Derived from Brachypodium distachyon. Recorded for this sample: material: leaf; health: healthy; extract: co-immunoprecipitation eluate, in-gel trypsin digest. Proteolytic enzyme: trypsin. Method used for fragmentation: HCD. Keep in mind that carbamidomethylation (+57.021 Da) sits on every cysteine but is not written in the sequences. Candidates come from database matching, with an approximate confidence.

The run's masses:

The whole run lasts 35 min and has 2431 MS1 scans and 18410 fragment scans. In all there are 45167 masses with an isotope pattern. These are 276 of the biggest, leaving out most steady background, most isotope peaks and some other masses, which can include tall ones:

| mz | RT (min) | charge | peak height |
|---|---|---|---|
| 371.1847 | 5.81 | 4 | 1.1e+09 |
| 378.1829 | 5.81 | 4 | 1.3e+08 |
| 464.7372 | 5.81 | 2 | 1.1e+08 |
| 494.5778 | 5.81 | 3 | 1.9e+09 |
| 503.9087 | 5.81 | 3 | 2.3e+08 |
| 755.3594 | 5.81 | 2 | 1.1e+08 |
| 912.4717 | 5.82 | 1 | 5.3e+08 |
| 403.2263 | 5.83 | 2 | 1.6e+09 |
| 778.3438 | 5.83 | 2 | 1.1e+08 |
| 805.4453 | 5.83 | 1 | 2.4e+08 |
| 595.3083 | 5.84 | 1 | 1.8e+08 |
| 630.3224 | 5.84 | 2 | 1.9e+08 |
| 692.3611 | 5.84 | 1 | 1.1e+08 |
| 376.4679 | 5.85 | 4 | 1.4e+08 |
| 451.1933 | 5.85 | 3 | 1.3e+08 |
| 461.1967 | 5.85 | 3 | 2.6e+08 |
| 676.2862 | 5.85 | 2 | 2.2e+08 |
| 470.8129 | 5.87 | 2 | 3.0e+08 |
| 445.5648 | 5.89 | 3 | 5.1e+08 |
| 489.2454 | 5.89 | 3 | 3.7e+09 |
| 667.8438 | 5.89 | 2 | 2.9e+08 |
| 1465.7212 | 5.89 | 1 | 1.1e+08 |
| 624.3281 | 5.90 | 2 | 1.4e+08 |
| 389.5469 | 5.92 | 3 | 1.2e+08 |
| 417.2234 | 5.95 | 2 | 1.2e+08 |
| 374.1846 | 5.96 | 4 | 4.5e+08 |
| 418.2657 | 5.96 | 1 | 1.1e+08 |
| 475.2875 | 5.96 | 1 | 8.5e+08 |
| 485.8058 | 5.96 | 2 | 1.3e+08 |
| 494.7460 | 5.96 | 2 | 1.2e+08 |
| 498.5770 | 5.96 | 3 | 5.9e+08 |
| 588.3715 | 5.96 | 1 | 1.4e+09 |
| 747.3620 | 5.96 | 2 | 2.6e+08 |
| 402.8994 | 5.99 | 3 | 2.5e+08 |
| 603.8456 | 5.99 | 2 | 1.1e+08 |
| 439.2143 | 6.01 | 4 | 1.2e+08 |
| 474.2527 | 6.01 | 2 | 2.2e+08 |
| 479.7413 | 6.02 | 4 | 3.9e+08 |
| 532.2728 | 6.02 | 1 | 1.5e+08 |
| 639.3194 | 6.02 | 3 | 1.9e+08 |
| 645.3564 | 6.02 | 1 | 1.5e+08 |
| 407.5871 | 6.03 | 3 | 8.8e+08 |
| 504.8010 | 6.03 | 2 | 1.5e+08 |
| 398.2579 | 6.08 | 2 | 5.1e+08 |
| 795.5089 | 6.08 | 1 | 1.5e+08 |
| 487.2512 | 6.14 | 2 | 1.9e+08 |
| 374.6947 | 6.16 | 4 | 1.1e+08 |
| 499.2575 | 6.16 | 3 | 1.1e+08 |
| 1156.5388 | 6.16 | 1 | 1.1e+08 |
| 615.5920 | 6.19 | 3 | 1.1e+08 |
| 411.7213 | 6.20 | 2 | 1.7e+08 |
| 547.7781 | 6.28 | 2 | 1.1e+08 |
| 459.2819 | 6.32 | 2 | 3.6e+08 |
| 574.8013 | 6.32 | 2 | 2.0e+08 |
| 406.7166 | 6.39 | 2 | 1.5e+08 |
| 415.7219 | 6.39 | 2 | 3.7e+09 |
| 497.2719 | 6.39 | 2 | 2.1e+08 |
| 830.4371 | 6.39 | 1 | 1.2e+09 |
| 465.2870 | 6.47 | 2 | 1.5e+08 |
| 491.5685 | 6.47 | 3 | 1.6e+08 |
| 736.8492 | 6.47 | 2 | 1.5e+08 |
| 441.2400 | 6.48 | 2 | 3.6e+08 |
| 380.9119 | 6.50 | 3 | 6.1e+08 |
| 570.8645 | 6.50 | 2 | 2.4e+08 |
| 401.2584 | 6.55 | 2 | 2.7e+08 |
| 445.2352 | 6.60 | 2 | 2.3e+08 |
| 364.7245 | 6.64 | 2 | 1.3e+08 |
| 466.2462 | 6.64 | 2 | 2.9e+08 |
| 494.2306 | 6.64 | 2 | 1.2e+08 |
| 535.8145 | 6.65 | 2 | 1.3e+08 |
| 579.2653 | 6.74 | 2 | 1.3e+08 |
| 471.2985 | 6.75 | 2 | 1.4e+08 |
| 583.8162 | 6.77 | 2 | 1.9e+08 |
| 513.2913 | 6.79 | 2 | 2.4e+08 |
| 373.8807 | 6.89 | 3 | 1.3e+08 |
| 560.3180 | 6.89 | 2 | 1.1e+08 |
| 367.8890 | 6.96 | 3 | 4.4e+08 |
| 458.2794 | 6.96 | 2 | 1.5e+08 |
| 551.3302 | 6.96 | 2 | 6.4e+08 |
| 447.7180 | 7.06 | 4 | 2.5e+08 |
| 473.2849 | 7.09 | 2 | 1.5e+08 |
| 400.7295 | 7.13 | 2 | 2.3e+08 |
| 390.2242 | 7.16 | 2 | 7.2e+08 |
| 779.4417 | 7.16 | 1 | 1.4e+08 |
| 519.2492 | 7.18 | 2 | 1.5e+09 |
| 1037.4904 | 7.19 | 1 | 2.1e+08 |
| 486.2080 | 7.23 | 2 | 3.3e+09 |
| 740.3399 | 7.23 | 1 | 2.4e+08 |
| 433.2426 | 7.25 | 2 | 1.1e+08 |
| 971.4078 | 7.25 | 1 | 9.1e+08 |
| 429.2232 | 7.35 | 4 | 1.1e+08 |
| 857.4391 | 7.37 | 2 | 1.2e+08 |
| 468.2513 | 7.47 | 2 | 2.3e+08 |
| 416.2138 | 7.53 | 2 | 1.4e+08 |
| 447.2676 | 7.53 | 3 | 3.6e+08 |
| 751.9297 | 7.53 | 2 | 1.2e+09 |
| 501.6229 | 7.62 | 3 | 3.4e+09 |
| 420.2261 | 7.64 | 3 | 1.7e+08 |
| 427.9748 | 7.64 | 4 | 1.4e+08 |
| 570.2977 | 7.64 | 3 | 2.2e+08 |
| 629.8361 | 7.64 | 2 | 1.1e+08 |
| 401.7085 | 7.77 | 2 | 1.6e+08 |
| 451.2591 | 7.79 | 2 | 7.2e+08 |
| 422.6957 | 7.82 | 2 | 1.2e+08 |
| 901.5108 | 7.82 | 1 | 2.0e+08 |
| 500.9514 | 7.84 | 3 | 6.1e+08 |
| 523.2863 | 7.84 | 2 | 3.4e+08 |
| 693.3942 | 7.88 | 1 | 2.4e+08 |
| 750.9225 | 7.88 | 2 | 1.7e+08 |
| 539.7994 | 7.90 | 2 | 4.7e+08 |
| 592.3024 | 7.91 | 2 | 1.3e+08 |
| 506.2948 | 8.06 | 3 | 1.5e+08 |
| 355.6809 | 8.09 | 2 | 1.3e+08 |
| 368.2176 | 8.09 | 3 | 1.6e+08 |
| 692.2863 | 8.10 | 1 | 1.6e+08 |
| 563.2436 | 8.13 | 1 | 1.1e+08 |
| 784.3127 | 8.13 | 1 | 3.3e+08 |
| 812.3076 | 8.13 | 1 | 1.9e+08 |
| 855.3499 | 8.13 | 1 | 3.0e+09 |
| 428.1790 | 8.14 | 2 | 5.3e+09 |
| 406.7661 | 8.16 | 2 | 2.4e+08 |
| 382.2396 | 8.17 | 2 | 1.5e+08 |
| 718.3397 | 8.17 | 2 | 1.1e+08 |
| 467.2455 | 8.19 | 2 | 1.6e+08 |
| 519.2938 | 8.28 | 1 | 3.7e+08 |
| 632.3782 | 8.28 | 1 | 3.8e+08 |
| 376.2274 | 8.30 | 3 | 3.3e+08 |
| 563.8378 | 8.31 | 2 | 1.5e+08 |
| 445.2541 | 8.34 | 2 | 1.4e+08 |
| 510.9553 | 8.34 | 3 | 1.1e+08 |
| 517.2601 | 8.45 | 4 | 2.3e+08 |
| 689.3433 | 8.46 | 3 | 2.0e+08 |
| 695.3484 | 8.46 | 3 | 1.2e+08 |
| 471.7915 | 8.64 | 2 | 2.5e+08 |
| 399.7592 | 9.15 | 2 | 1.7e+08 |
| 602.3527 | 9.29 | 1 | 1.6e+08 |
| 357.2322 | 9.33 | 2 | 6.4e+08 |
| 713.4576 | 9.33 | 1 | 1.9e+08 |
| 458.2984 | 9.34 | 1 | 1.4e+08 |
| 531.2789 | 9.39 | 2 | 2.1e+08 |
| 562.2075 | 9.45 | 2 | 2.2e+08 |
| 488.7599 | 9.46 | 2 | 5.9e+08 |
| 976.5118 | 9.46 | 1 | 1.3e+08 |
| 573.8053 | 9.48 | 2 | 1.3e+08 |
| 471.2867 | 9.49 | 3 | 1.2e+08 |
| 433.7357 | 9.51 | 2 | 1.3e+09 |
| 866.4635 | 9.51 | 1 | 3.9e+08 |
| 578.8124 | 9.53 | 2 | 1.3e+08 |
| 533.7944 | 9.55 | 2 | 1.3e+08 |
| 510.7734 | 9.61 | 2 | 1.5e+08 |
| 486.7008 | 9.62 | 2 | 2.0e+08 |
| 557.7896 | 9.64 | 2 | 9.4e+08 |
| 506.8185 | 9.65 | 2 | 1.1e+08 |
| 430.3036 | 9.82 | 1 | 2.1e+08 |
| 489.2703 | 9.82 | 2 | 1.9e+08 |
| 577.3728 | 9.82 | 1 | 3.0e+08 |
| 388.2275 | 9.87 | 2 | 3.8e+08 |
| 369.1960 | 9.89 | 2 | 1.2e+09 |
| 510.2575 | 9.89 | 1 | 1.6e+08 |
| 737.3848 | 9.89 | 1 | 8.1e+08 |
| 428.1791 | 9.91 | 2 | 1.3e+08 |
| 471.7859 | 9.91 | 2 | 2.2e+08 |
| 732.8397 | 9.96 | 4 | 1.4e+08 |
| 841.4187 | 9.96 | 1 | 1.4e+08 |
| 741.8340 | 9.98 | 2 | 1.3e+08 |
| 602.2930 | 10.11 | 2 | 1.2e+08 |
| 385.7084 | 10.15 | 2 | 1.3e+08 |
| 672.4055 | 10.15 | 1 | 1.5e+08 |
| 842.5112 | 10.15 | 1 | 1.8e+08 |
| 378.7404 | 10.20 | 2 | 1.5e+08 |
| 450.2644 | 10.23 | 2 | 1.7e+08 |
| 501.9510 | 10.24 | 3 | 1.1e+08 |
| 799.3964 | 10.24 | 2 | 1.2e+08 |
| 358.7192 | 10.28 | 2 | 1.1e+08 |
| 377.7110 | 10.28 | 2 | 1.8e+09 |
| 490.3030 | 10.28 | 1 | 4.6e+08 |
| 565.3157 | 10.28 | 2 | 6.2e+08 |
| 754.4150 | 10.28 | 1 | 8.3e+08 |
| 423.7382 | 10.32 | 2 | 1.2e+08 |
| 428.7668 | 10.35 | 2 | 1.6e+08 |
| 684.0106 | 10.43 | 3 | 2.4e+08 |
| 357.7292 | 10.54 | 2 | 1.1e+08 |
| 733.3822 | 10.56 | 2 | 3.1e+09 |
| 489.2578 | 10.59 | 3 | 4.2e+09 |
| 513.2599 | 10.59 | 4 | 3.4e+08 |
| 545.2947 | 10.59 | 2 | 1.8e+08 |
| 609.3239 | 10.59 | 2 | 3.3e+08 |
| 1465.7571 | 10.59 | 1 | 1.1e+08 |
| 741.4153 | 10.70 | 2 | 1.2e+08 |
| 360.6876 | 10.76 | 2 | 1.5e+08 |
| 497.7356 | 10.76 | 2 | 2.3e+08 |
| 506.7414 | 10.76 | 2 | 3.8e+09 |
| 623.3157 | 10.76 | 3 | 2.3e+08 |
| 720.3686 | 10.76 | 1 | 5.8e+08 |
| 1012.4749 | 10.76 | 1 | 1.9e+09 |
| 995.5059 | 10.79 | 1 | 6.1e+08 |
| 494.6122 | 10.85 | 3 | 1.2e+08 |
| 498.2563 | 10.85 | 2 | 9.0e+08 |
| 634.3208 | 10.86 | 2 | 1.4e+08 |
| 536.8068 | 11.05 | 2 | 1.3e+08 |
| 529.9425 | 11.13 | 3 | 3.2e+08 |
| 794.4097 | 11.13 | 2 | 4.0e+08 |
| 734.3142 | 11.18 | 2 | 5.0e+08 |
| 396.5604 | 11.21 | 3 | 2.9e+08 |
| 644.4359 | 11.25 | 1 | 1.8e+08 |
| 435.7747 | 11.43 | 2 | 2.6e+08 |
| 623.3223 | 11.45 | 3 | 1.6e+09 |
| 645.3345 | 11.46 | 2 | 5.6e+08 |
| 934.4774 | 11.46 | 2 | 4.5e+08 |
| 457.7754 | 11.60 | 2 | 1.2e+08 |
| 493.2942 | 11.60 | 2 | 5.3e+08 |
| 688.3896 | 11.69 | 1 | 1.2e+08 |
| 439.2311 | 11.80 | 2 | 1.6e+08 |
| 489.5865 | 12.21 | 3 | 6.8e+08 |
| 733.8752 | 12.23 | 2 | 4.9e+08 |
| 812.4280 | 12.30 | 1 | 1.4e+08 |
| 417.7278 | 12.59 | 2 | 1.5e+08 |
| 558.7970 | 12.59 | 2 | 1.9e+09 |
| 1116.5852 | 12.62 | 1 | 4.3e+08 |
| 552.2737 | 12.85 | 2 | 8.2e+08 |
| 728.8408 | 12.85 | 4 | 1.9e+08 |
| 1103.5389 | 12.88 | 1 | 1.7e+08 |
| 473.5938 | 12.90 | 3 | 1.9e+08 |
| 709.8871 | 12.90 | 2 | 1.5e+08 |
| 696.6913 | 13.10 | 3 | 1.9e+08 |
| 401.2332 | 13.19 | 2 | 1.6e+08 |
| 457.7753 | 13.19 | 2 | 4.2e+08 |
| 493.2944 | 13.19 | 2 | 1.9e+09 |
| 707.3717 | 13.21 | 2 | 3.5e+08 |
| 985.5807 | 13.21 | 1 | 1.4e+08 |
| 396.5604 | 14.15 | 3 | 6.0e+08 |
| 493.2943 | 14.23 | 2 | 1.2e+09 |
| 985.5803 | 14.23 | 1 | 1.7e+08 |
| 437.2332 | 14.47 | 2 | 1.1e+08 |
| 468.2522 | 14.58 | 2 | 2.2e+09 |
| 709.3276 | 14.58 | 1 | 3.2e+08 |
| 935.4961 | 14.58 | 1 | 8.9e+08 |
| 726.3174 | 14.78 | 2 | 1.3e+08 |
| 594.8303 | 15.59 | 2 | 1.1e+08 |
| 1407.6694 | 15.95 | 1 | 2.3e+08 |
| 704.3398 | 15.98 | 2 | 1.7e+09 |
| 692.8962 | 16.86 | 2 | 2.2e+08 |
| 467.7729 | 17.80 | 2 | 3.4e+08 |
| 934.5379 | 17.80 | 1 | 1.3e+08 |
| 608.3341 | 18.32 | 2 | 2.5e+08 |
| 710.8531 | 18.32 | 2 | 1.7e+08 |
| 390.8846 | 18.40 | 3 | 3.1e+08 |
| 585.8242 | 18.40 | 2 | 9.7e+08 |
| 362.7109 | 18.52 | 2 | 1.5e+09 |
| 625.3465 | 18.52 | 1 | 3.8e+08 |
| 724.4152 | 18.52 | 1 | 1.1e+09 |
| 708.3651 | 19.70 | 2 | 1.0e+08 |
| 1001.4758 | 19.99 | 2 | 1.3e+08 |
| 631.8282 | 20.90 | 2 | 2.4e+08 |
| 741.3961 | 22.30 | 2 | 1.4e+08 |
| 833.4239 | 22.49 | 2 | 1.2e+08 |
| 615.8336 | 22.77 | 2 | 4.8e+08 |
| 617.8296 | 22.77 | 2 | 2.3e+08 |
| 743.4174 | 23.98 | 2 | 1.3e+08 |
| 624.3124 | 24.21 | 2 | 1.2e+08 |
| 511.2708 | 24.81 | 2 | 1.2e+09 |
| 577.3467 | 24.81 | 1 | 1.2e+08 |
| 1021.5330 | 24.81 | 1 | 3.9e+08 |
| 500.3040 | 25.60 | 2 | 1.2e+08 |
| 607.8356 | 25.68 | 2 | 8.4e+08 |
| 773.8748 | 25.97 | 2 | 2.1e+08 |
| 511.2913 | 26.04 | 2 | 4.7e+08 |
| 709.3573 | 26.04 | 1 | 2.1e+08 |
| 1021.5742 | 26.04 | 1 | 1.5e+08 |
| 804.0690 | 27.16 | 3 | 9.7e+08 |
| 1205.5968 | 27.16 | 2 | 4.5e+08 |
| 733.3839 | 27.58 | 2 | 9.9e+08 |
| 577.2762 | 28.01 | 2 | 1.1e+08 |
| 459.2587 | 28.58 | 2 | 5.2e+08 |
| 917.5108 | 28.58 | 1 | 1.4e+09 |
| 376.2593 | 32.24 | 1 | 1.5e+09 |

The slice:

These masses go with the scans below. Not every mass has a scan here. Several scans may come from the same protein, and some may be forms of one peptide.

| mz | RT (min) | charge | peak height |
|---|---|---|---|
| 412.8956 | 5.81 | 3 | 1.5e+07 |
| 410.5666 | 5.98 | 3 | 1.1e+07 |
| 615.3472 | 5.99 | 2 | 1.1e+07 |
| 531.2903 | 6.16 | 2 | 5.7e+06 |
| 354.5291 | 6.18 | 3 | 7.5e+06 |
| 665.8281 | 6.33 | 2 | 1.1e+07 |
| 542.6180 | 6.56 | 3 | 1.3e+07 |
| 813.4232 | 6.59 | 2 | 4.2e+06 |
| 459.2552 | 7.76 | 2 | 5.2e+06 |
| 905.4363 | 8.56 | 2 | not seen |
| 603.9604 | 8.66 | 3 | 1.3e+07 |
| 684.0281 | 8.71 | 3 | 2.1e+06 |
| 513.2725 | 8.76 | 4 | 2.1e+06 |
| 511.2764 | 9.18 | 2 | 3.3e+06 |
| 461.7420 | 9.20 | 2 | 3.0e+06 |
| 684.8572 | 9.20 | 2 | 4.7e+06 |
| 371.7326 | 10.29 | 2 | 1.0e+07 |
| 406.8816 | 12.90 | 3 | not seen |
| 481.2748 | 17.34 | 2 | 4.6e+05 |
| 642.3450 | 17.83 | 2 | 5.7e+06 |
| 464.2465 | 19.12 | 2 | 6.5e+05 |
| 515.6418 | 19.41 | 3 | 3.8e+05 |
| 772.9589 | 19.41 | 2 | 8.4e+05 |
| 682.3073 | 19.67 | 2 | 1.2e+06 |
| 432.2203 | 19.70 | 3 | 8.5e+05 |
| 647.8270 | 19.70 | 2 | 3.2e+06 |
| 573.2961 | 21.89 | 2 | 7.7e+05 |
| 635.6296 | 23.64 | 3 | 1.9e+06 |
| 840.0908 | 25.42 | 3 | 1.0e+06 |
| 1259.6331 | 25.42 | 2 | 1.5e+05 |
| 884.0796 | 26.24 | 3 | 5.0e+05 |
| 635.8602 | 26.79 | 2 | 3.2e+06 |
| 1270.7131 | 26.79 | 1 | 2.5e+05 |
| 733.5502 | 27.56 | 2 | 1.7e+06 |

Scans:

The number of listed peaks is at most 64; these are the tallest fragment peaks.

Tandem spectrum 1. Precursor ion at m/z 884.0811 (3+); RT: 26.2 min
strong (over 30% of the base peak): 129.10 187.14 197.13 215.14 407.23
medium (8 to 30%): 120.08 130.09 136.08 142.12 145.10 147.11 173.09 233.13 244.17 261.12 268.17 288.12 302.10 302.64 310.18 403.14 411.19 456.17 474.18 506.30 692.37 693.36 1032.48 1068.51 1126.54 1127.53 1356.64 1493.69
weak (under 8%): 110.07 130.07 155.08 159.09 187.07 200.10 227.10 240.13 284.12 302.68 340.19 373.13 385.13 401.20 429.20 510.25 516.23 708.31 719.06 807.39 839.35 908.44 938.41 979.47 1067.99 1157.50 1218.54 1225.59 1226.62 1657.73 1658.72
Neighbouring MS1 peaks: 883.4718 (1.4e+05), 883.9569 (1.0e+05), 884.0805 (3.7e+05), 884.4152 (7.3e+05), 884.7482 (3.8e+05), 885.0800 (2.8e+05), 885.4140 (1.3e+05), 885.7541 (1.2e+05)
Best candidate: ITADDAPGETWHMVFATDGEVPYK
Conf.: 99%
Peak annotations:
  407.23 y3
  187.14 a2
  215.14 b2
  197.13 b2-H2O
  129.10 y1-H2O
  147.11 y1
  302.10 int(ADD)
  1126.54 y10
  1032.48 y18++
  692.37 y6
  506.30 y4
  268.17 b3-H2O
  288.12 int(TAD)
  233.13 int(PY-CO)
  173.09 int(TA)
  261.12 int(PY)
  1356.64 y12
  130.09 y1-NH3
  120.08 imm F
  403.14 int(TADD)
  310.18 y2
  145.10 int(TA-CO)
  1493.69 y13
  136.08 imm Y
  708.31 int(PGETWH)
  159.09 imm W
  1218.54 y22++
  187.07 int(AD)
  1225.59 y11
  979.47 y9
  1067.99 y19++
  373.13 int(ADDA)
  516.23 b5
  908.44 y8
  110.07 imm H
  1157.50 b11
  155.08 int(PG)
  284.12 int(DAP)
  807.39 y7
  401.20 b4

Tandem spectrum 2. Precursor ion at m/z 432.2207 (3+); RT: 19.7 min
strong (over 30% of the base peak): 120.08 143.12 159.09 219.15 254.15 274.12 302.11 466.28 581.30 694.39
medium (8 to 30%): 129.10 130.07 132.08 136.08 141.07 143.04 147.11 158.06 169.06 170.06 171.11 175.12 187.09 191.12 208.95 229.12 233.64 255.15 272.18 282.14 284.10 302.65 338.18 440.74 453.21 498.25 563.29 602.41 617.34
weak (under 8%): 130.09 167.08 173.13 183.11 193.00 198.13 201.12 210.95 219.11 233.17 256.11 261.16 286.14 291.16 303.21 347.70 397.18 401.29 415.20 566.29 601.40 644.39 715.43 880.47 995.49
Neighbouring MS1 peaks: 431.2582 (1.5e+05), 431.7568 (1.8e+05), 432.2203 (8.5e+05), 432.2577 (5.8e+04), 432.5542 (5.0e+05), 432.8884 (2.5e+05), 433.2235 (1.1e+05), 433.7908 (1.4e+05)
Best candidate: EGIDWLDYRK
Conf.: 99%
Peak annotations:
  466.28 y3
  581.30 y4
  159.09 imm W
  694.39 y5
  169.06 b2-H2O
  129.10 y1-H2O
  498.25 y7++
  233.64 y3++
  282.14 b3-H2O
  147.11 y1
  440.74 y6++
  136.08 imm Y
  563.29 y4-H2O
  286.14 int(GID)
  880.47 y6
  303.21 y2
  415.20 int(IDW)
  291.16 y4++
  995.49 y7
  130.09 y1-NH3
  347.70 y5++

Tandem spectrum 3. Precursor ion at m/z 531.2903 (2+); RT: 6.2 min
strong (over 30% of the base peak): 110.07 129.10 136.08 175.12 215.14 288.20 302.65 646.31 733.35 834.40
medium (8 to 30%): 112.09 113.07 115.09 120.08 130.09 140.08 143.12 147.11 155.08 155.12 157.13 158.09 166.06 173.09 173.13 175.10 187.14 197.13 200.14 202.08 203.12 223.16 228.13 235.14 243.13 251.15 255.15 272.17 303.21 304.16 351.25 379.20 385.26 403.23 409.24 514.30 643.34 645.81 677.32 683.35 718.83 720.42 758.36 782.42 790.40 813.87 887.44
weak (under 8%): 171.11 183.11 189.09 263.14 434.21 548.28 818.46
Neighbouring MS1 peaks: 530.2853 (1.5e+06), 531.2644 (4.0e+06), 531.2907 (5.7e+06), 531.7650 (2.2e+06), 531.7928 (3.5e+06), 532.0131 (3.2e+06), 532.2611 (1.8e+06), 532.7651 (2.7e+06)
Best candidate: YVREELPR
Conf.: 99%
Peak annotations:
  175.12 y1
  136.08 imm Y
  255.15 y2-NH3
  385.26 y3
  235.14 a2
  677.32 b5
  790.40 b6
  782.42 y6-NH3
  158.09 y1-NH3
  643.34 y5
  272.17 y2
  112.09 imm R-NH3
  514.30 y4
  263.14 b2
  548.28 b4

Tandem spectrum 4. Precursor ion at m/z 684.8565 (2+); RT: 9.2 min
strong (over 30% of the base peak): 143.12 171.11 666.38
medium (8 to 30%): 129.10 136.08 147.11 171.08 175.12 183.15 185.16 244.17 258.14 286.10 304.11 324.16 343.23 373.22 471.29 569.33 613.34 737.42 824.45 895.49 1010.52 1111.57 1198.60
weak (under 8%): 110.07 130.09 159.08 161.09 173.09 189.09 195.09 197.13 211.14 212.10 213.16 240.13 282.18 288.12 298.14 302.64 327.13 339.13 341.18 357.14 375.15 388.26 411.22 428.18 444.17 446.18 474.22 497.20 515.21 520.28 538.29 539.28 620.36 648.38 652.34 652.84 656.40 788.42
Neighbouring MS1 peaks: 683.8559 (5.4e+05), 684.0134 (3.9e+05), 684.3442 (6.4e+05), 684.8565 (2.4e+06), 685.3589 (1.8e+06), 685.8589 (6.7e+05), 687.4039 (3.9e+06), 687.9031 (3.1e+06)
Best candidate: AVSTDASAPPEPVK
Conf.: 99%
Peak annotations:
  666.38 y6
  143.12 a2
  171.11 b2
  824.45 y8
  343.23 y3
  737.42 y7
  895.49 y9
  1198.60 y12
  129.10 y1-H2O
  1010.52 y10
  147.11 y1
  324.16 int(PPE)
  258.14 b3
  304.11 int(STD)
  171.08 int(ST-H2O)
  286.10 int(STD-H2O)
  1111.57 y11
  569.33 y5
  648.38 y6-H2O
  375.15 int(STDA)
  240.13 b3-H2O
  520.28 int(PPEPV)
  189.09 int(ST)
  341.18 b4-H2O
  197.13 int(PV)
  161.09 int(ST-CO)
  130.09 y1-NH3
  288.12 int(TDA)
  474.22 b5
  159.08 int(AS)

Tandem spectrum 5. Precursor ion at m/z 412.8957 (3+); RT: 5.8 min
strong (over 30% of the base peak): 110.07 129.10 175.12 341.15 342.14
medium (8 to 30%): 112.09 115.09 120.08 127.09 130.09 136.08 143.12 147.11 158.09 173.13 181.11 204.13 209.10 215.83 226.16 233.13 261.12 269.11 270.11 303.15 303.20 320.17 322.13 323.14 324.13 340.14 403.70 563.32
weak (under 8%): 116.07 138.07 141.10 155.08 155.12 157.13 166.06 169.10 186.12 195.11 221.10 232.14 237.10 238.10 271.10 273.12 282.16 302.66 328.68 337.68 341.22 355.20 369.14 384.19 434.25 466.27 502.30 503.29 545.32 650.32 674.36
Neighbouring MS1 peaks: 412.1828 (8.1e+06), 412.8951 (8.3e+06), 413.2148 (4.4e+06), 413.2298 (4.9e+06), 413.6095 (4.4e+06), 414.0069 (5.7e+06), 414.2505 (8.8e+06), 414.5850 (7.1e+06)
Best candidate: YRPKEPYVGK
Conf.: 99%
Peak annotations:
  129.10 y1-H2O
  136.08 imm Y
  204.13 y2
  303.15 b2-NH3
  320.17 b2
  147.11 y1
  303.20 y3
  130.09 y1-NH3
  112.09 imm R-NH3
  563.32 y5
  282.16 y5++
  674.36 b5
  545.32 b4
  337.68 b5++
  466.27 y4
  186.12 y2-H2O
  328.68 b5-H2O++

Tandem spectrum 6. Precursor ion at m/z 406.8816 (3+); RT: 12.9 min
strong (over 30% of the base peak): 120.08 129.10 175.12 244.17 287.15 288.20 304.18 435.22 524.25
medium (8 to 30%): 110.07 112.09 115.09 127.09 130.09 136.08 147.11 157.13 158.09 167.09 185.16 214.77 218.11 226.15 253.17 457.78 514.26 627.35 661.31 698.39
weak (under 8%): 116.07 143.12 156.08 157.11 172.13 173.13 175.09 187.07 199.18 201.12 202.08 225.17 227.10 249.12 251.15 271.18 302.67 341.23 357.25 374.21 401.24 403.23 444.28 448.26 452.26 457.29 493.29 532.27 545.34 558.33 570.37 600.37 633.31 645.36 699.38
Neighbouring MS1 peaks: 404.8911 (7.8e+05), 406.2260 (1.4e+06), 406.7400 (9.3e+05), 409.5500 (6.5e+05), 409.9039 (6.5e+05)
Best candidate: FRMPENSIPK
Conf.: 99%
Peak annotations:
  244.17 y2
  120.08 imm F
  129.10 y1-H2O
  304.18 b2
  435.22 b3
  287.15 b2-NH3
  147.11 y1
  226.15 y2-H2O
  661.31 b5
  130.09 y1-NH3
  218.11 b3++
  514.26 b4-H2O
  112.09 imm R-NH3
  558.33 y5
  633.31 a5
  444.28 y4
  357.25 y3
  532.27 b4

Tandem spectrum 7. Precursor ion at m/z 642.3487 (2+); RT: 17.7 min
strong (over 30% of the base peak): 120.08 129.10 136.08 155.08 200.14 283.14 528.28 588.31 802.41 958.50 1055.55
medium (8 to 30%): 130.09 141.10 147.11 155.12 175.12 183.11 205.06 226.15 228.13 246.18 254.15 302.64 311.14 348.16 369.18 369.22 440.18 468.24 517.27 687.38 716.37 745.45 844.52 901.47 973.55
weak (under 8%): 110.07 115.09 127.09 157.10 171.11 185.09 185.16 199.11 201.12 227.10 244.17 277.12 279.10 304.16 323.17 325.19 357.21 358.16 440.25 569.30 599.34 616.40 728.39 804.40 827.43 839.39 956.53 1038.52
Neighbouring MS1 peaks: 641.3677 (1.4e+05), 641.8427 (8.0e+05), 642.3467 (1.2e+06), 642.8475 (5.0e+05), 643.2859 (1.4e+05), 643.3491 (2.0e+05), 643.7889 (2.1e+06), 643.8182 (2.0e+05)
Best candidate: YFEVELKEVK
Conf.: 95%
Peak annotations:
  136.08 imm Y
  283.14 a2
  129.10 y1-H2O
  120.08 imm F
  311.14 b2
  973.55 y8
  147.11 y1
  844.52 y7
  745.45 y6
  246.18 y2
  130.09 y1-NH3
  440.18 b3
  616.40 y5
  1038.52 b8
  357.21 y3-H2O
  569.30 b9++
  358.16 int(EVE)
  956.53 y8-NH3
Apparently also in the isolation window: NLPGVDVANVER (2+), giving y1 175.12, b2 228.13, y2 304.16, b3 325.19, y4 517.27, y5 588.31, y6 687.38, y7 802.41, y9 958.50, y10 1055.55

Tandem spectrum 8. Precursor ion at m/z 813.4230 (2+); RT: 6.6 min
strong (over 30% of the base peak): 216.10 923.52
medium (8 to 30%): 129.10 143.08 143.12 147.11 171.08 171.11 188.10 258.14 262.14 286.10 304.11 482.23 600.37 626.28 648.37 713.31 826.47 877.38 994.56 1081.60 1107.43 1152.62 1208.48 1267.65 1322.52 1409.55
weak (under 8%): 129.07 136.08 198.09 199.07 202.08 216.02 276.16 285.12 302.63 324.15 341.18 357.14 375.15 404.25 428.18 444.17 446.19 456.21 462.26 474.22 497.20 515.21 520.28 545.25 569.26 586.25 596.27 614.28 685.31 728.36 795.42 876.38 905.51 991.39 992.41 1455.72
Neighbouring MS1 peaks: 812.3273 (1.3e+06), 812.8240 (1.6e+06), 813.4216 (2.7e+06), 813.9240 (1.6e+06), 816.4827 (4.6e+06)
Compared with scan 4, this peptide measures about 257.13 Da heavier. Recurring here: that scan's b2, b3, b5 and y1. Shifted by that mass: that scan's y3 to 600.37 (y5 here), y5 to 826.47 (y7 here), y6 to 923.52 (y8 here), y7 to 994.56 (y9 here), y8 to 1081.60 (y10 here).
Best candidate: AVSTDASAPPEPVKEK
Conf.: 99%
Peak annotations:
  923.52 y8
  600.37 y5
  143.12 a2
  171.11 b2
  1081.60 y10
  994.56 y9
  129.10 y1-H2O
  1152.62 y11
  258.14 b3
  1267.65 y12
  147.11 y1
  304.11 int(STD)
  826.47 y7
  648.37 int(PPEPVK)
  286.10 int(STD-H2O)
  375.15 int(STDA)
  404.25 y3
  685.31 b8-H2O
  614.28 b7-H2O
  324.15 int(PPE)
  1455.72 y14
  905.51 y8-H2O
  545.25 b6
  728.36 y14++
  474.22 b5
  276.16 y2
  456.21 b5-H2O
  520.28 int(PPEPV)
  341.18 b4-H2O
  462.26 y8++

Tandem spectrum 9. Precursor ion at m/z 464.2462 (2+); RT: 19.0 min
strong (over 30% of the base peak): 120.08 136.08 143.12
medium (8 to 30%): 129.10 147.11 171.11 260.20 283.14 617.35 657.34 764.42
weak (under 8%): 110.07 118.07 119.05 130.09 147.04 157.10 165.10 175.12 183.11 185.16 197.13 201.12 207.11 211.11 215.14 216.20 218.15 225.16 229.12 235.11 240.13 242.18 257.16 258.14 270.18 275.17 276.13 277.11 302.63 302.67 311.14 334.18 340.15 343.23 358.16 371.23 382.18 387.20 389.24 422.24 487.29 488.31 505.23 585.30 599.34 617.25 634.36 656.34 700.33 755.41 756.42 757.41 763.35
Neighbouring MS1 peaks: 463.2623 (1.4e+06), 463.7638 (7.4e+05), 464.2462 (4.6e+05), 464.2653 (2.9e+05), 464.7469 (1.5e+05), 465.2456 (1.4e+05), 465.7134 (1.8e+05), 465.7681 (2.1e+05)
Compared with scan 7, this peptide measures about 356.21 Da lighter. Recurring here: scan 7's b2 and y1. Moved by the same mass: that scan's y5 to 260.20 (y2 here), y6 to 389.24 (y3 here), y7 to 488.31 (y4 here), y8 to 617.35 (y5 here).
Best candidate: YFEVELK
Conf.: 99%
Peak annotations:
  136.08 imm Y
  120.08 imm F
  283.14 a2
  129.10 y1-H2O
  617.35 y5
  260.20 y2
  147.11 y1
  764.42 y6
  130.09 y1-NH3
  488.31 y4
  358.16 int(EVE)
  311.14 b2
  229.12 int(EV)
  599.34 y5-H2O
  389.24 y3
  201.12 int(EV-CO)
  371.23 y3-H2O
  211.11 int(EV-H2O)
  340.15 int(EVE-H2O)
  505.23 int(FEVE)
  242.18 y2-H2O
Apparently also in the isolation window: GLVAYFQK (2+), giving b2 171.11, b3 270.18, y2 275.17, y3 422.24, y4 585.30, y5 656.34, y6 755.41

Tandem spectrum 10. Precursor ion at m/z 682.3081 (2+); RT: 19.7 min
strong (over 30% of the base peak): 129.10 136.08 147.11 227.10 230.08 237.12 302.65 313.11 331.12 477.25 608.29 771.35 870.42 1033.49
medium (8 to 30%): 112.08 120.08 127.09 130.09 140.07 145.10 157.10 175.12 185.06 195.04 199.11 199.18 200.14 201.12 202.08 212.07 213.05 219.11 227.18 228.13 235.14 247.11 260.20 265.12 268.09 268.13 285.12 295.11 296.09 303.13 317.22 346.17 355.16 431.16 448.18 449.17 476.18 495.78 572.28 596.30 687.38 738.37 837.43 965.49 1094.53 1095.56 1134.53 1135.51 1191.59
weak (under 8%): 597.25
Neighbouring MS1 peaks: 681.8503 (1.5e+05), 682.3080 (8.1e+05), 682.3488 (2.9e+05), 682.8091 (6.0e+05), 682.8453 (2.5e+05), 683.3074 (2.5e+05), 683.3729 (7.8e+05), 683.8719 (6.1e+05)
Best candidate: DNTYVYMCGLK
Conf.: 99%
Peak annotations:
  771.35 y6
  870.42 y7
  230.08 b2
  313.11 b3-H2O
  129.10 y1-H2O
  136.08 imm Y
  331.12 b3
  477.25 y4
  147.11 y1
  1033.49 y8
  608.29 y5
  237.12 int(TY-CO)
  130.09 y1-NH3
  317.22 y3
  202.08 a2
  476.18 b4-H2O
  213.05 b2-NH3
  212.07 b2-H2O
  1134.53 y9
  265.12 int(TY)
  260.20 y2
  247.11 int(TY-H2O)
  303.13 a3

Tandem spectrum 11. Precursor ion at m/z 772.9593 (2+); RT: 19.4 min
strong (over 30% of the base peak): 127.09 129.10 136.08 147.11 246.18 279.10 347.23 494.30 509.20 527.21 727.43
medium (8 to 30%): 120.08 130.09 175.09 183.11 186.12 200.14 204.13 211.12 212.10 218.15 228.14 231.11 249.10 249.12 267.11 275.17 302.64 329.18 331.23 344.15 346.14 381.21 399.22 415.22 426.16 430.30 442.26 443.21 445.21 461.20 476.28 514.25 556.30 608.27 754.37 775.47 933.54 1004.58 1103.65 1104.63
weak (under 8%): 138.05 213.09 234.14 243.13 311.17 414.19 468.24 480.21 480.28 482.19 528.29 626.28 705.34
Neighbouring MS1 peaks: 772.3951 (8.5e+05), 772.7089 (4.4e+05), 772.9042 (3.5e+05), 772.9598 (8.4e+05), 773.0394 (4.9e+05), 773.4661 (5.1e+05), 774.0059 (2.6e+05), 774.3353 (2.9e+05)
Best candidate: AKEIVASAPVVVFSK
Conf.: 99%
Peak annotations:
  129.10 y1-H2O
  147.11 y1
  120.08 imm F
  200.14 b2
  130.09 y1-NH3
  1004.58 y10
  1103.65 y11
  329.18 b3
  775.47 y7
  381.21 y3
  933.54 y9
  442.26 b4
  183.11 b2-NH3
  480.28 y4
  234.14 y2
  311.17 b3-H2O

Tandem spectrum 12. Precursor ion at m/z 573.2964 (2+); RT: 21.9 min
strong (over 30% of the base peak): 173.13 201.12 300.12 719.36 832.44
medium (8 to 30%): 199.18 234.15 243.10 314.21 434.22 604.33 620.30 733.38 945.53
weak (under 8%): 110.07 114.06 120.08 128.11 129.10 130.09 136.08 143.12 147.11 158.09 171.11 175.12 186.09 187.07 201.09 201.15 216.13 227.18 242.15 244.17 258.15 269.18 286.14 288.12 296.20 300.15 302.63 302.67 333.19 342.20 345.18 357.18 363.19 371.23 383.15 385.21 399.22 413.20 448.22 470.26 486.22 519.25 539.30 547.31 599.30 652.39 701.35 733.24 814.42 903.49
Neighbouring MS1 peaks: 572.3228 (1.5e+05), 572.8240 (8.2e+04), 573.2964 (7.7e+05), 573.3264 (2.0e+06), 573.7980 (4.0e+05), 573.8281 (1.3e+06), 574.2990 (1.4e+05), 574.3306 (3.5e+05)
Best candidate: (+42.01)-AEGLLTADSAR
Conf.: 99%
Peak annotations:
  300.12 b3
  733.38 y7
  620.30 y6
  243.10 b2
  333.19 y3
  413.20 b4
  175.12 y1
  519.25 y5
  114.06 b1
  448.22 y4
  903.49 y9
  158.09 y1-NH3
  385.21 a4
Apparently also in the isolation window: SLILDGLAESK (2+), giving y1 147.11, b2 201.12, y2 234.15, b3 314.21, y3 363.19, y4 434.22, y5 547.31, y6 604.33, y7 719.36, y8 832.44, y9 945.53

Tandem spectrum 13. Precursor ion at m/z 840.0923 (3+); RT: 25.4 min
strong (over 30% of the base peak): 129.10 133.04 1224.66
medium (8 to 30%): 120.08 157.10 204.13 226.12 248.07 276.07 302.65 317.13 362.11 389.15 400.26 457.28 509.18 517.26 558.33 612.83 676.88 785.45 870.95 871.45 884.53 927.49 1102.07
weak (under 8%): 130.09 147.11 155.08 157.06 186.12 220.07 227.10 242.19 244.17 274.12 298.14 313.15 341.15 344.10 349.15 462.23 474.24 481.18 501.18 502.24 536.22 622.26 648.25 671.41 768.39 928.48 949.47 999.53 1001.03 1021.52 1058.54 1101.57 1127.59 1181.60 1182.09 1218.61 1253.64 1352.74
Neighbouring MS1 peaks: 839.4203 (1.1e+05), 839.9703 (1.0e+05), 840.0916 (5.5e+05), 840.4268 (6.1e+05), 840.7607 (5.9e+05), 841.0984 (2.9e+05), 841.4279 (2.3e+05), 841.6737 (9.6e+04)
Best candidate: GVCSNFLCDLKPGADVNITGPVGK
Conf.: 99%
Peak annotations:
  129.10 a2
  1224.66 y13
  133.04 imm C(cam)
  389.15 int(LCD)
  558.33 y6
  457.28 y5
  317.13 b3
  204.13 y2
  157.10 b2
  612.83 y13++
  871.45 y17++ isotope
  362.11 int(CSN)
  276.07 int(CD)
  120.08 imm F
  400.26 y4
  870.95 y17++
  785.45 y8
  927.49 y18++
  676.88 y14++
  248.07 int(CS)
  1102.07 y21++ isotope
  884.53 y9
  226.12 int(PGA)
  509.18 int(CSNF)
  1001.03 y19++
  147.11 y1
  341.15 int(PGAD)
  242.19 int(LK)
  502.24 int(LCDL)
  671.41 y7
  1181.60 y22++
  1101.57 y21++
  220.07 int(CS-CO)
  155.08 int(PG)
  344.10 int(CSN-H2O)
  349.15 int(SNF)
  1352.74 y14
  501.18 b5-NH3
  536.22 int(FLCD)
  462.23 int(SNFL)
  130.09 y1-NH3
  274.12 int(LC)
  186.12 y2-H2O
  648.25 b6-NH3

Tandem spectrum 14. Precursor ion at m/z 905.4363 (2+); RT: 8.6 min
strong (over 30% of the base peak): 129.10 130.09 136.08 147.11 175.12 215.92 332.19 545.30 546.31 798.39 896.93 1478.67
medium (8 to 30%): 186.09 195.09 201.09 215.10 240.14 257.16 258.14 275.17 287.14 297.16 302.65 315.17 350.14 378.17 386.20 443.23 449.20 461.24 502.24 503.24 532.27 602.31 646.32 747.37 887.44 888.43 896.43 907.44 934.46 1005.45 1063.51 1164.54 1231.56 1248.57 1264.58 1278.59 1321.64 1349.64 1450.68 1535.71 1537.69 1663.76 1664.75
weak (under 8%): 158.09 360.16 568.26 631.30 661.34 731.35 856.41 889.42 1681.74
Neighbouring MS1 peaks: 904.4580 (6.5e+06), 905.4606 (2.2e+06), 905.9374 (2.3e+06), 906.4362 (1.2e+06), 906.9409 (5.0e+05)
Best candidate: VDYAISREETNAEGQK
Conf.: 99%
Peak annotations:
  332.19 y3
  129.10 y1-H2O
  147.11 y1
  798.39 y14++
  136.08 imm Y
  1478.67 b13
  130.09 y1-NH3
  896.93 parent-NH3++
  449.20 b4
  378.17 b3
  258.14 y2-NH3
  461.24 y4
  747.37 y7
  1349.64 b12
  1664.75 b15 isotope
  532.27 y5
  1278.59 b11
  1535.71 b14
  257.16 y2-H2O
  186.09 int(NA)
  1063.51 b9
  275.17 y2
  896.43 parent-H2O++
  443.23 y4-H2O
  1663.76 b15
  1248.57 y11
  215.10 b2
  646.32 y6
  1231.56 y11-NH3
  934.46 b8
  1450.68 a13
  1321.64 a12
  315.17 y3-NH3
  1164.54 b10
  201.09 int(AE)
  287.14 int(TNA)
  1005.45 y9
  360.16 b3-H2O
  158.09 int(NA-CO)
  631.30 b6-H2O

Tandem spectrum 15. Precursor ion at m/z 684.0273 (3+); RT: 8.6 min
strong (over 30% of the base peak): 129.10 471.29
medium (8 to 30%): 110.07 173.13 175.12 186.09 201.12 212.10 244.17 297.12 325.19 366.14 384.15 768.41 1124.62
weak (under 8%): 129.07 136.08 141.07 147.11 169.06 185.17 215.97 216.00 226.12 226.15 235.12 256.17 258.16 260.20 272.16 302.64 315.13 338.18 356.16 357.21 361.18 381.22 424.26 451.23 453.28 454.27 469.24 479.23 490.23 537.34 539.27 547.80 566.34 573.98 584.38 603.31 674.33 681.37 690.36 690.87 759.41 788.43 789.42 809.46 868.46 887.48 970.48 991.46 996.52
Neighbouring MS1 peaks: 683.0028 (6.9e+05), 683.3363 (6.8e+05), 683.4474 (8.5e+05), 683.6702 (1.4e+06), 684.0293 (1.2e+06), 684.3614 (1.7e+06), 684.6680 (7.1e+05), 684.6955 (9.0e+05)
Best candidate: EGQSIGVVADGLDKN(+0.98)GKPHK
Conf.: 85%
Peak annotations:
  129.10 y1-H2O
  768.41 y15++
  297.12 b3-H2O
  384.15 b4-H2O
  110.07 imm H
  381.22 y3
  147.11 y1
  681.37 y6
  566.34 y5
  690.87 y13++ isotope
  315.13 b3
  169.06 b2-H2O
  690.36 y13++
  868.46 y17++
  256.17 int(GVV)
  759.41 y15-H2O++
  547.80 y10++
  809.46 y7
  357.21 int(LDK)

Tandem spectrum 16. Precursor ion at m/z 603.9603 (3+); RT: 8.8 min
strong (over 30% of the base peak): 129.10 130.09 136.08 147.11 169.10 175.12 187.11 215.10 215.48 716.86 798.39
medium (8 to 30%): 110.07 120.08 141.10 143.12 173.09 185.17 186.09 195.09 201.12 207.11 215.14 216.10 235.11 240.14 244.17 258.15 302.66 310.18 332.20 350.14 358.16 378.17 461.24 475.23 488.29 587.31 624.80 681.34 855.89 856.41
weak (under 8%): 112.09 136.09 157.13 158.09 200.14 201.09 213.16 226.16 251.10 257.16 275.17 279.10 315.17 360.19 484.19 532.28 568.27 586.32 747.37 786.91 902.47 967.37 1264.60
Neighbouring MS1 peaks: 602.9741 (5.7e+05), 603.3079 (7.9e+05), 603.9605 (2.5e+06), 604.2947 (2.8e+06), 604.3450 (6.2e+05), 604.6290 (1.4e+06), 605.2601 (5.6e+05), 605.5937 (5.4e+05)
Same neutral mass as scan 14, in a different charge state and at about the same time. The peaks in common include scan 14's b3, y1, y2, y3, y4, y5, y7 and y14++.
Best candidate: VDYAISREETNAEGQK
Conf.: 99%
Peak annotations:
  136.08 imm Y
  129.10 y1-H2O
  147.11 y1
  798.39 y14++
  187.11 a2
  215.10 b2
  130.09 y1-NH3
  716.86 y13++
  681.34 y12++
  332.20 y3
  855.89 y15++
  624.80 y11++
  235.11 int(YA)
  378.17 b3
  216.10 int(TN)
  461.24 y4
  258.15 y2-NH3
  201.12 int(IS)
  350.14 int(DYA)
  186.09 int(NA)
  207.11 int(YA-CO)
  173.09 int(AE-CO)
  275.17 y2
  257.16 y2-H2O
  251.10 int(DY-CO)
  158.09 int(NA-CO)
  532.28 y5
  747.37 y7
  201.09 int(AE)
  112.09 imm R-NH3
  315.17 y3-NH3
  279.10 int(DY)

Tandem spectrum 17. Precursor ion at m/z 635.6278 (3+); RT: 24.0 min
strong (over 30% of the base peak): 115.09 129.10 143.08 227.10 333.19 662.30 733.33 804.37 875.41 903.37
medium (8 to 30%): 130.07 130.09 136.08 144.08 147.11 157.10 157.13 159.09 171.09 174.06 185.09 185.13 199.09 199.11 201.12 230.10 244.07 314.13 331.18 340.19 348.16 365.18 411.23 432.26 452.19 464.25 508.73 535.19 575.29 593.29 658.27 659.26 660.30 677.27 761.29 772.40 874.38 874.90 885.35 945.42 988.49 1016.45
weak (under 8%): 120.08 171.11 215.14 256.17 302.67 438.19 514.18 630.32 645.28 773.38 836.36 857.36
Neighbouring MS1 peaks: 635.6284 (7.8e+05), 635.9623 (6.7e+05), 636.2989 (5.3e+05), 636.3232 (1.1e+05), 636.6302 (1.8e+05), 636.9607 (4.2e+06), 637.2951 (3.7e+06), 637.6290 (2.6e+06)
Best candidate: no peptide assigned

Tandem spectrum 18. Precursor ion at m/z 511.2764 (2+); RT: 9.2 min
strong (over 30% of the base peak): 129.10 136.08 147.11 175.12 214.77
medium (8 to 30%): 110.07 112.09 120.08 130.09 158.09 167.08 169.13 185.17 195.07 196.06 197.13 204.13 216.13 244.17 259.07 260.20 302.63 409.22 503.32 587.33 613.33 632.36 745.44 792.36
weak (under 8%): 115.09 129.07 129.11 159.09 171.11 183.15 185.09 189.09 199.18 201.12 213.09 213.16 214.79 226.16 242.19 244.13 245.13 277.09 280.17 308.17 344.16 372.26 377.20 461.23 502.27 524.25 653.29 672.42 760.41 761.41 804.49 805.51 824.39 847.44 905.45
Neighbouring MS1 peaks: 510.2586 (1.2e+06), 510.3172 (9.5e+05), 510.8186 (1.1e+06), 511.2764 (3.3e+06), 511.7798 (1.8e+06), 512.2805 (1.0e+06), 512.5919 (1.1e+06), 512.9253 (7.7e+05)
Best candidate: VIREDFSR
Conf.: 99%
Peak annotations:
  175.12 y1
  409.22 y3
  613.33 b5
  185.17 a2
  120.08 imm F
  792.36 y6-NH3
  158.09 y1-NH3
  112.09 imm R-NH3
  653.29 y5
  524.25 y4
  213.16 b2
  905.45 y7-NH3
  502.27 parent-H2O++
  847.44 b7
  245.13 y2-NH3
  129.11 imm R
  760.41 b6

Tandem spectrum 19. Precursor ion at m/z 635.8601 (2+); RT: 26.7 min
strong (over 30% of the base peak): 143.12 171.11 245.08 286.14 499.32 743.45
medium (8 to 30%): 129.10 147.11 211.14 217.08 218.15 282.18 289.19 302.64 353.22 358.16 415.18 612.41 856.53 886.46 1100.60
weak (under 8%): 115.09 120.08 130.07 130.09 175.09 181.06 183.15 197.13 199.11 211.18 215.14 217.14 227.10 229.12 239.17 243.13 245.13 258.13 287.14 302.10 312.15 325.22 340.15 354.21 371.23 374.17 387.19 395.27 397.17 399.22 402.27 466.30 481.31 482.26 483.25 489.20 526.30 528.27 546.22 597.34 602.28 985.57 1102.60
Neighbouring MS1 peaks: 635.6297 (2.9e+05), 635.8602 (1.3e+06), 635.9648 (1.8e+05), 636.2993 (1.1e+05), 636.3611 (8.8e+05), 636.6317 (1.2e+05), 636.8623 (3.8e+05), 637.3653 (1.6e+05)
Best candidate: GIDEIMIPLAAK
Conf.: 99%
Peak annotations:
  499.32 y5
  143.12 a2
  245.08 int(DE)
  743.45 y7
  171.11 b2
  286.14 b3
  415.18 b4
  612.41 y6
  358.16 int(IDE)
  282.18 int(PLA)
  856.53 y8
  289.19 y3
  353.22 int(PLAA)
  1100.60 y10
  217.08 int(DE-CO)
  129.10 y1-H2O
  147.11 y1
  211.14 int(IP)
  218.15 y2
  489.20 int(DEIM)
  387.19 a4
  183.15 int(IP-CO)
  245.13 int(IM)
  985.57 y9
  217.14 int(IM-CO)
  243.13 int(EI)
  402.27 y4
  215.14 int(EI-CO)
  340.15 int(IDE-H2O)
  229.12 int(ID)
  130.09 y1-NH3
  374.17 int(EIM)
  528.27 b5
  395.27 int(IPLA)

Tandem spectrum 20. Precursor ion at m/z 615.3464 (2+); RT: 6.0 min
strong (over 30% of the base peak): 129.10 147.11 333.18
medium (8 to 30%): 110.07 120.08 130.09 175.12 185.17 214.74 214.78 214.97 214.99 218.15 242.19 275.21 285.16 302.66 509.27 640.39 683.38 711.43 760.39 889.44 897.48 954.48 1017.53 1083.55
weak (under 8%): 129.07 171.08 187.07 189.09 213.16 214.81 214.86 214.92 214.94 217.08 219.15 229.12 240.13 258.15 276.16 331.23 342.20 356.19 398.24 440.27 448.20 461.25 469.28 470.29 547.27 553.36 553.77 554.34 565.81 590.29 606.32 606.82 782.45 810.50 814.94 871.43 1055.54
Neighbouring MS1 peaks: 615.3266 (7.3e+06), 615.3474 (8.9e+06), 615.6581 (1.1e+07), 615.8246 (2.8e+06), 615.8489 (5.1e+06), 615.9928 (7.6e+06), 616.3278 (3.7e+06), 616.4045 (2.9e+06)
Best candidate: VLKEGLEQTGR
Conf.: 99%
Peak annotations:
  889.44 y8
  760.39 y7
  509.27 y9++
  185.17 a2
  175.12 y1
  1017.53 y9
  640.39 b6
  213.16 b2
  606.82 parent-NH3++
  470.29 b4
  590.29 y5
  565.81 y10++
  871.43 y8-H2O
  461.25 y4

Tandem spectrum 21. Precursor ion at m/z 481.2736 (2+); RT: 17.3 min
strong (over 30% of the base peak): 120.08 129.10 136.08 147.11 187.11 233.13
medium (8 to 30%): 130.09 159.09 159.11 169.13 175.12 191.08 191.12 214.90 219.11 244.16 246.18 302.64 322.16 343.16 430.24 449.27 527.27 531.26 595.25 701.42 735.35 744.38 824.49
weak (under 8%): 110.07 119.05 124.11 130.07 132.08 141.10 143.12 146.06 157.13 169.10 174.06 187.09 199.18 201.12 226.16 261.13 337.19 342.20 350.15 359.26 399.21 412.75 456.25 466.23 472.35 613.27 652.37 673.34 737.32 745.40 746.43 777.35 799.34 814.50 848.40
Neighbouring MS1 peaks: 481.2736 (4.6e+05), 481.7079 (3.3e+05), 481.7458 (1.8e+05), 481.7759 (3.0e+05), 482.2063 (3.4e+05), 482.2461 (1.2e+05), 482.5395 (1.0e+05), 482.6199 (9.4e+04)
Best candidate: M(+15.99)LNDLLVK
Conf.: 99%
Peak annotations:
  147.11 y1
  129.10 y1-H2O
  233.13 a2
  130.09 y1-NH3
  701.42 y6
  246.18 y2
  343.16 int(LND)
  449.27 parent-CH4SO++
  456.25 int(LNDL)
  652.37 b6-CH4SO
  359.26 y3
  472.35 y4
  261.13 b2
  814.50 y7
  342.20 y6-H2O++

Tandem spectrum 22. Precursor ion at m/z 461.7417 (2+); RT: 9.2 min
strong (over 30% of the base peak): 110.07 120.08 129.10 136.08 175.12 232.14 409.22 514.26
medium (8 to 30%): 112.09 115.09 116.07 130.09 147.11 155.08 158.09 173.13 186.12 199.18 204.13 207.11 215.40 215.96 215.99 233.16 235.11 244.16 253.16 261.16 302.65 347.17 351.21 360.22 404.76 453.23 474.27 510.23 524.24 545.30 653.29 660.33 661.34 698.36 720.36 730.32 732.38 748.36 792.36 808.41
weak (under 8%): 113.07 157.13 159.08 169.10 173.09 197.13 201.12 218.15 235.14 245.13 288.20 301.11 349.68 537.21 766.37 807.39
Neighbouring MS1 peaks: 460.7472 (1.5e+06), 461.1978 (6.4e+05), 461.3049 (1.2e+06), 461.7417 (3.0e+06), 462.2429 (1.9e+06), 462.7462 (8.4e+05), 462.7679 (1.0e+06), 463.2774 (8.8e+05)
Relative to scan 18, this peptide measures about 99.07 Da lighter. The two peak together, so the shorter may have broken off the longer in the ion source. Recurring here: scan 18's y1, y3, y4 and y5. Moved by the same mass: that scan's b5 to 514.26 (b4 here), b6 to 661.34 (b5 here), b7 to 748.36 (b6 here).
Best candidate: IREDFSR
Conf.: 98%
Peak annotations:
  120.08 imm F
  175.12 y1
  514.26 b4
  409.22 y3
  661.34 b5
  653.29 y5
  158.09 y1-NH3
  253.16 b2-NH3
  112.09 imm R-NH3
  748.36 b6
  453.23 parent-NH3++
  524.24 y4
  792.36 y6-NH3
  720.36 a6
  245.13 y2-NH3

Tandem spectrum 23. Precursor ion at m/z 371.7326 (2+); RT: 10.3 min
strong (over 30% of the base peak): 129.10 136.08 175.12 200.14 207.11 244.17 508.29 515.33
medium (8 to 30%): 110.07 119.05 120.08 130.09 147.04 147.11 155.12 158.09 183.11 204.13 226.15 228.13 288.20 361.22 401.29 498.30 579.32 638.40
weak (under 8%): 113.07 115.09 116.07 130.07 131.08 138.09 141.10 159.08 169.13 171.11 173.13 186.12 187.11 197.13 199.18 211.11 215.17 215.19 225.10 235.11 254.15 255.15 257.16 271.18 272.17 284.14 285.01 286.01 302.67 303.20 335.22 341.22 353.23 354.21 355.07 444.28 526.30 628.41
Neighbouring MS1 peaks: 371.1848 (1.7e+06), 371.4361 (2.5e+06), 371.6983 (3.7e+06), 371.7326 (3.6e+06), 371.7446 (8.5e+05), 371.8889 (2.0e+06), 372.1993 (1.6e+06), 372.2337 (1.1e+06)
Best candidate: NLGGLLR
Conf.: 85%
Peak annotations:
  175.12 y1
  200.14 a2
  515.33 y5
  228.13 b2
  401.29 y3
  288.20 y2
  498.30 y5-NH3
  158.09 y1-NH3
  271.18 y2-NH3
  211.11 b2-NH3
  628.41 y6
  257.16 a3
  341.22 int(LGGL)

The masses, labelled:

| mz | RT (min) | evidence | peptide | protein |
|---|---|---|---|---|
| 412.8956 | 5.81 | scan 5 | YRPKEPYVGK | Ferredoxin--NADP reductase, chloroplastic (I1H1Z5) |
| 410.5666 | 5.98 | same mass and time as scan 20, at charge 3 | VLKEGLEQTGR | Glutamate decarboxylase (I1GNX4) |
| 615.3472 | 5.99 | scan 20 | VLKEGLEQTGR | Glutamate decarboxylase (I1GNX4) |
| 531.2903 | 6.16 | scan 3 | YVREELPR | a variant or close relative of Glutamate decarboxylase (I1GNX4) |
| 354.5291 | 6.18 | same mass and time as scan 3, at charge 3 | YVREELPR | a variant or close relative of Glutamate decarboxylase (I1GNX4) |
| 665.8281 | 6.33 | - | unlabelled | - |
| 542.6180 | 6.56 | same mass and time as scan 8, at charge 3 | AVSTDASAPPEPVKEK | Ferredoxin--NADP reductase, chloroplastic (I1H1Z5) |
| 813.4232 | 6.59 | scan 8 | AVSTDASAPPEPVKEK | Ferredoxin--NADP reductase, chloroplastic (I1H1Z5) |
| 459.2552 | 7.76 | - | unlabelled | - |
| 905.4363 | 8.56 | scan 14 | VDYAISREETNAEGQK | Ferredoxin--NADP reductase, chloroplastic (I1H1Z5) |
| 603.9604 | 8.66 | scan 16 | VDYAISREETNAEGQK | Ferredoxin--NADP reductase, chloroplastic (I1H1Z5) |
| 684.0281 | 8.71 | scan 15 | EGQSIGVVADGLDKN(+0.98)GKPHK | Ferredoxin--NADP reductase, chloroplastic (I1H1Z5) |
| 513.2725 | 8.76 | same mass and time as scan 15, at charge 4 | EGQSIGVVADGLDKN(+0.98)GKPHK | Ferredoxin--NADP reductase, chloroplastic (I1H1Z5) |
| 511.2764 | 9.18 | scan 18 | VIREDFSR | Glutamate decarboxylase (I1GNX4) |
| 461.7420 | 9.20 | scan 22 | IREDFSR | Glutamate decarboxylase (I1GNX4) |
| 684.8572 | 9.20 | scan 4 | AVSTDASAPPEPVK | Ferredoxin--NADP reductase, chloroplastic (I1H1Z5) |
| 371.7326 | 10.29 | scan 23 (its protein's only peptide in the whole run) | NLGGLLR | NAD-dependent epimerase/dehydratase domain-containing protein (A0A2K2DKJ8) (rests on one peptide) |
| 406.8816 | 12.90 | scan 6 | FRMPENSIPK | Glutamate decarboxylase (I1GNX4) |
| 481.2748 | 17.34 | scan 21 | M(+15.99)LNDLLVK | Glutamate decarboxylase (I1GNX4) |
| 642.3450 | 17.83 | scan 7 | YFEVELKEVK | Glutamate decarboxylase (I1GNX4) |
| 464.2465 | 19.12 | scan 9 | YFEVELK | Glutamate decarboxylase (I1GNX4) |
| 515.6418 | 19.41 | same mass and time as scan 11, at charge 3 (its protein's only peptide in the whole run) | AKEIVASAPVVVFSK | Glutaredoxin domain-containing protein (I1IZH6) (rests on one peptide) |
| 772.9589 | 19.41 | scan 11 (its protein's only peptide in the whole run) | AKEIVASAPVVVFSK | Glutaredoxin domain-containing protein (I1IZH6) (rests on one peptide) |
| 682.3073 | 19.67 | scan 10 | DNTYVYMCGLK | Ferredoxin--NADP reductase, chloroplastic (I1H1Z5) |
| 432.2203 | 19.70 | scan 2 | EGIDWLDYRK | Ferredoxin--NADP reductase, chloroplastic (I1H1Z5) |
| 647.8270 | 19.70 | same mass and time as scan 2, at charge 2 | EGIDWLDYRK | Ferredoxin--NADP reductase, chloroplastic (I1H1Z5) |
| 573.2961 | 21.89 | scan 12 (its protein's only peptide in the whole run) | (+42.01)-AEGLLTADSAR | Phosphoglycolate phosphatase (I1HNI1) (rests on one peptide) |
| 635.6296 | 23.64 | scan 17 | unlabelled | - |
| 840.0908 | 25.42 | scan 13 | GVCSNFLCDLKPGADVNITGPVGK | Ferredoxin--NADP reductase, chloroplastic (I1H1Z5) |
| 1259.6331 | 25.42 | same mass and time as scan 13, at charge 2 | GVCSNFLCDLKPGADVNITGPVGK | Ferredoxin--NADP reductase, chloroplastic (I1H1Z5) |
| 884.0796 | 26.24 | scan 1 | ITADDAPGETWHMVFATDGEVPYK | Ferredoxin--NADP reductase, chloroplastic (I1H1Z5) |
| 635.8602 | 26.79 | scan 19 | GIDEIMIPLAAK | Ferredoxin--NADP reductase, chloroplastic (I1H1Z5) |
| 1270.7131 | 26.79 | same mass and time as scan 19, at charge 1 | GIDEIMIPLAAK | Ferredoxin--NADP reductase, chloroplastic (I1H1Z5) |
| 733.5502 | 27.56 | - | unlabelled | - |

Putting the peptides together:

- Scans 1, 2, 4, 5, 8, 10, 13, 14, 15, 16 and 19: 10 peptides of Ferredoxin--NADP reductase, chloroplastic (LOC100844703, I1H1Z5). These scans cover residues 54-69, 84-93, 100-143, 182-205, 281-296, 317-327 and 332-353 of its 366 residues.
- Scans 3, 6, 7, 9, 18, 20, 21 and 22: 8 peptides of Glutamate decarboxylase (LOC100831298, I1GNX4) or of its close relatives.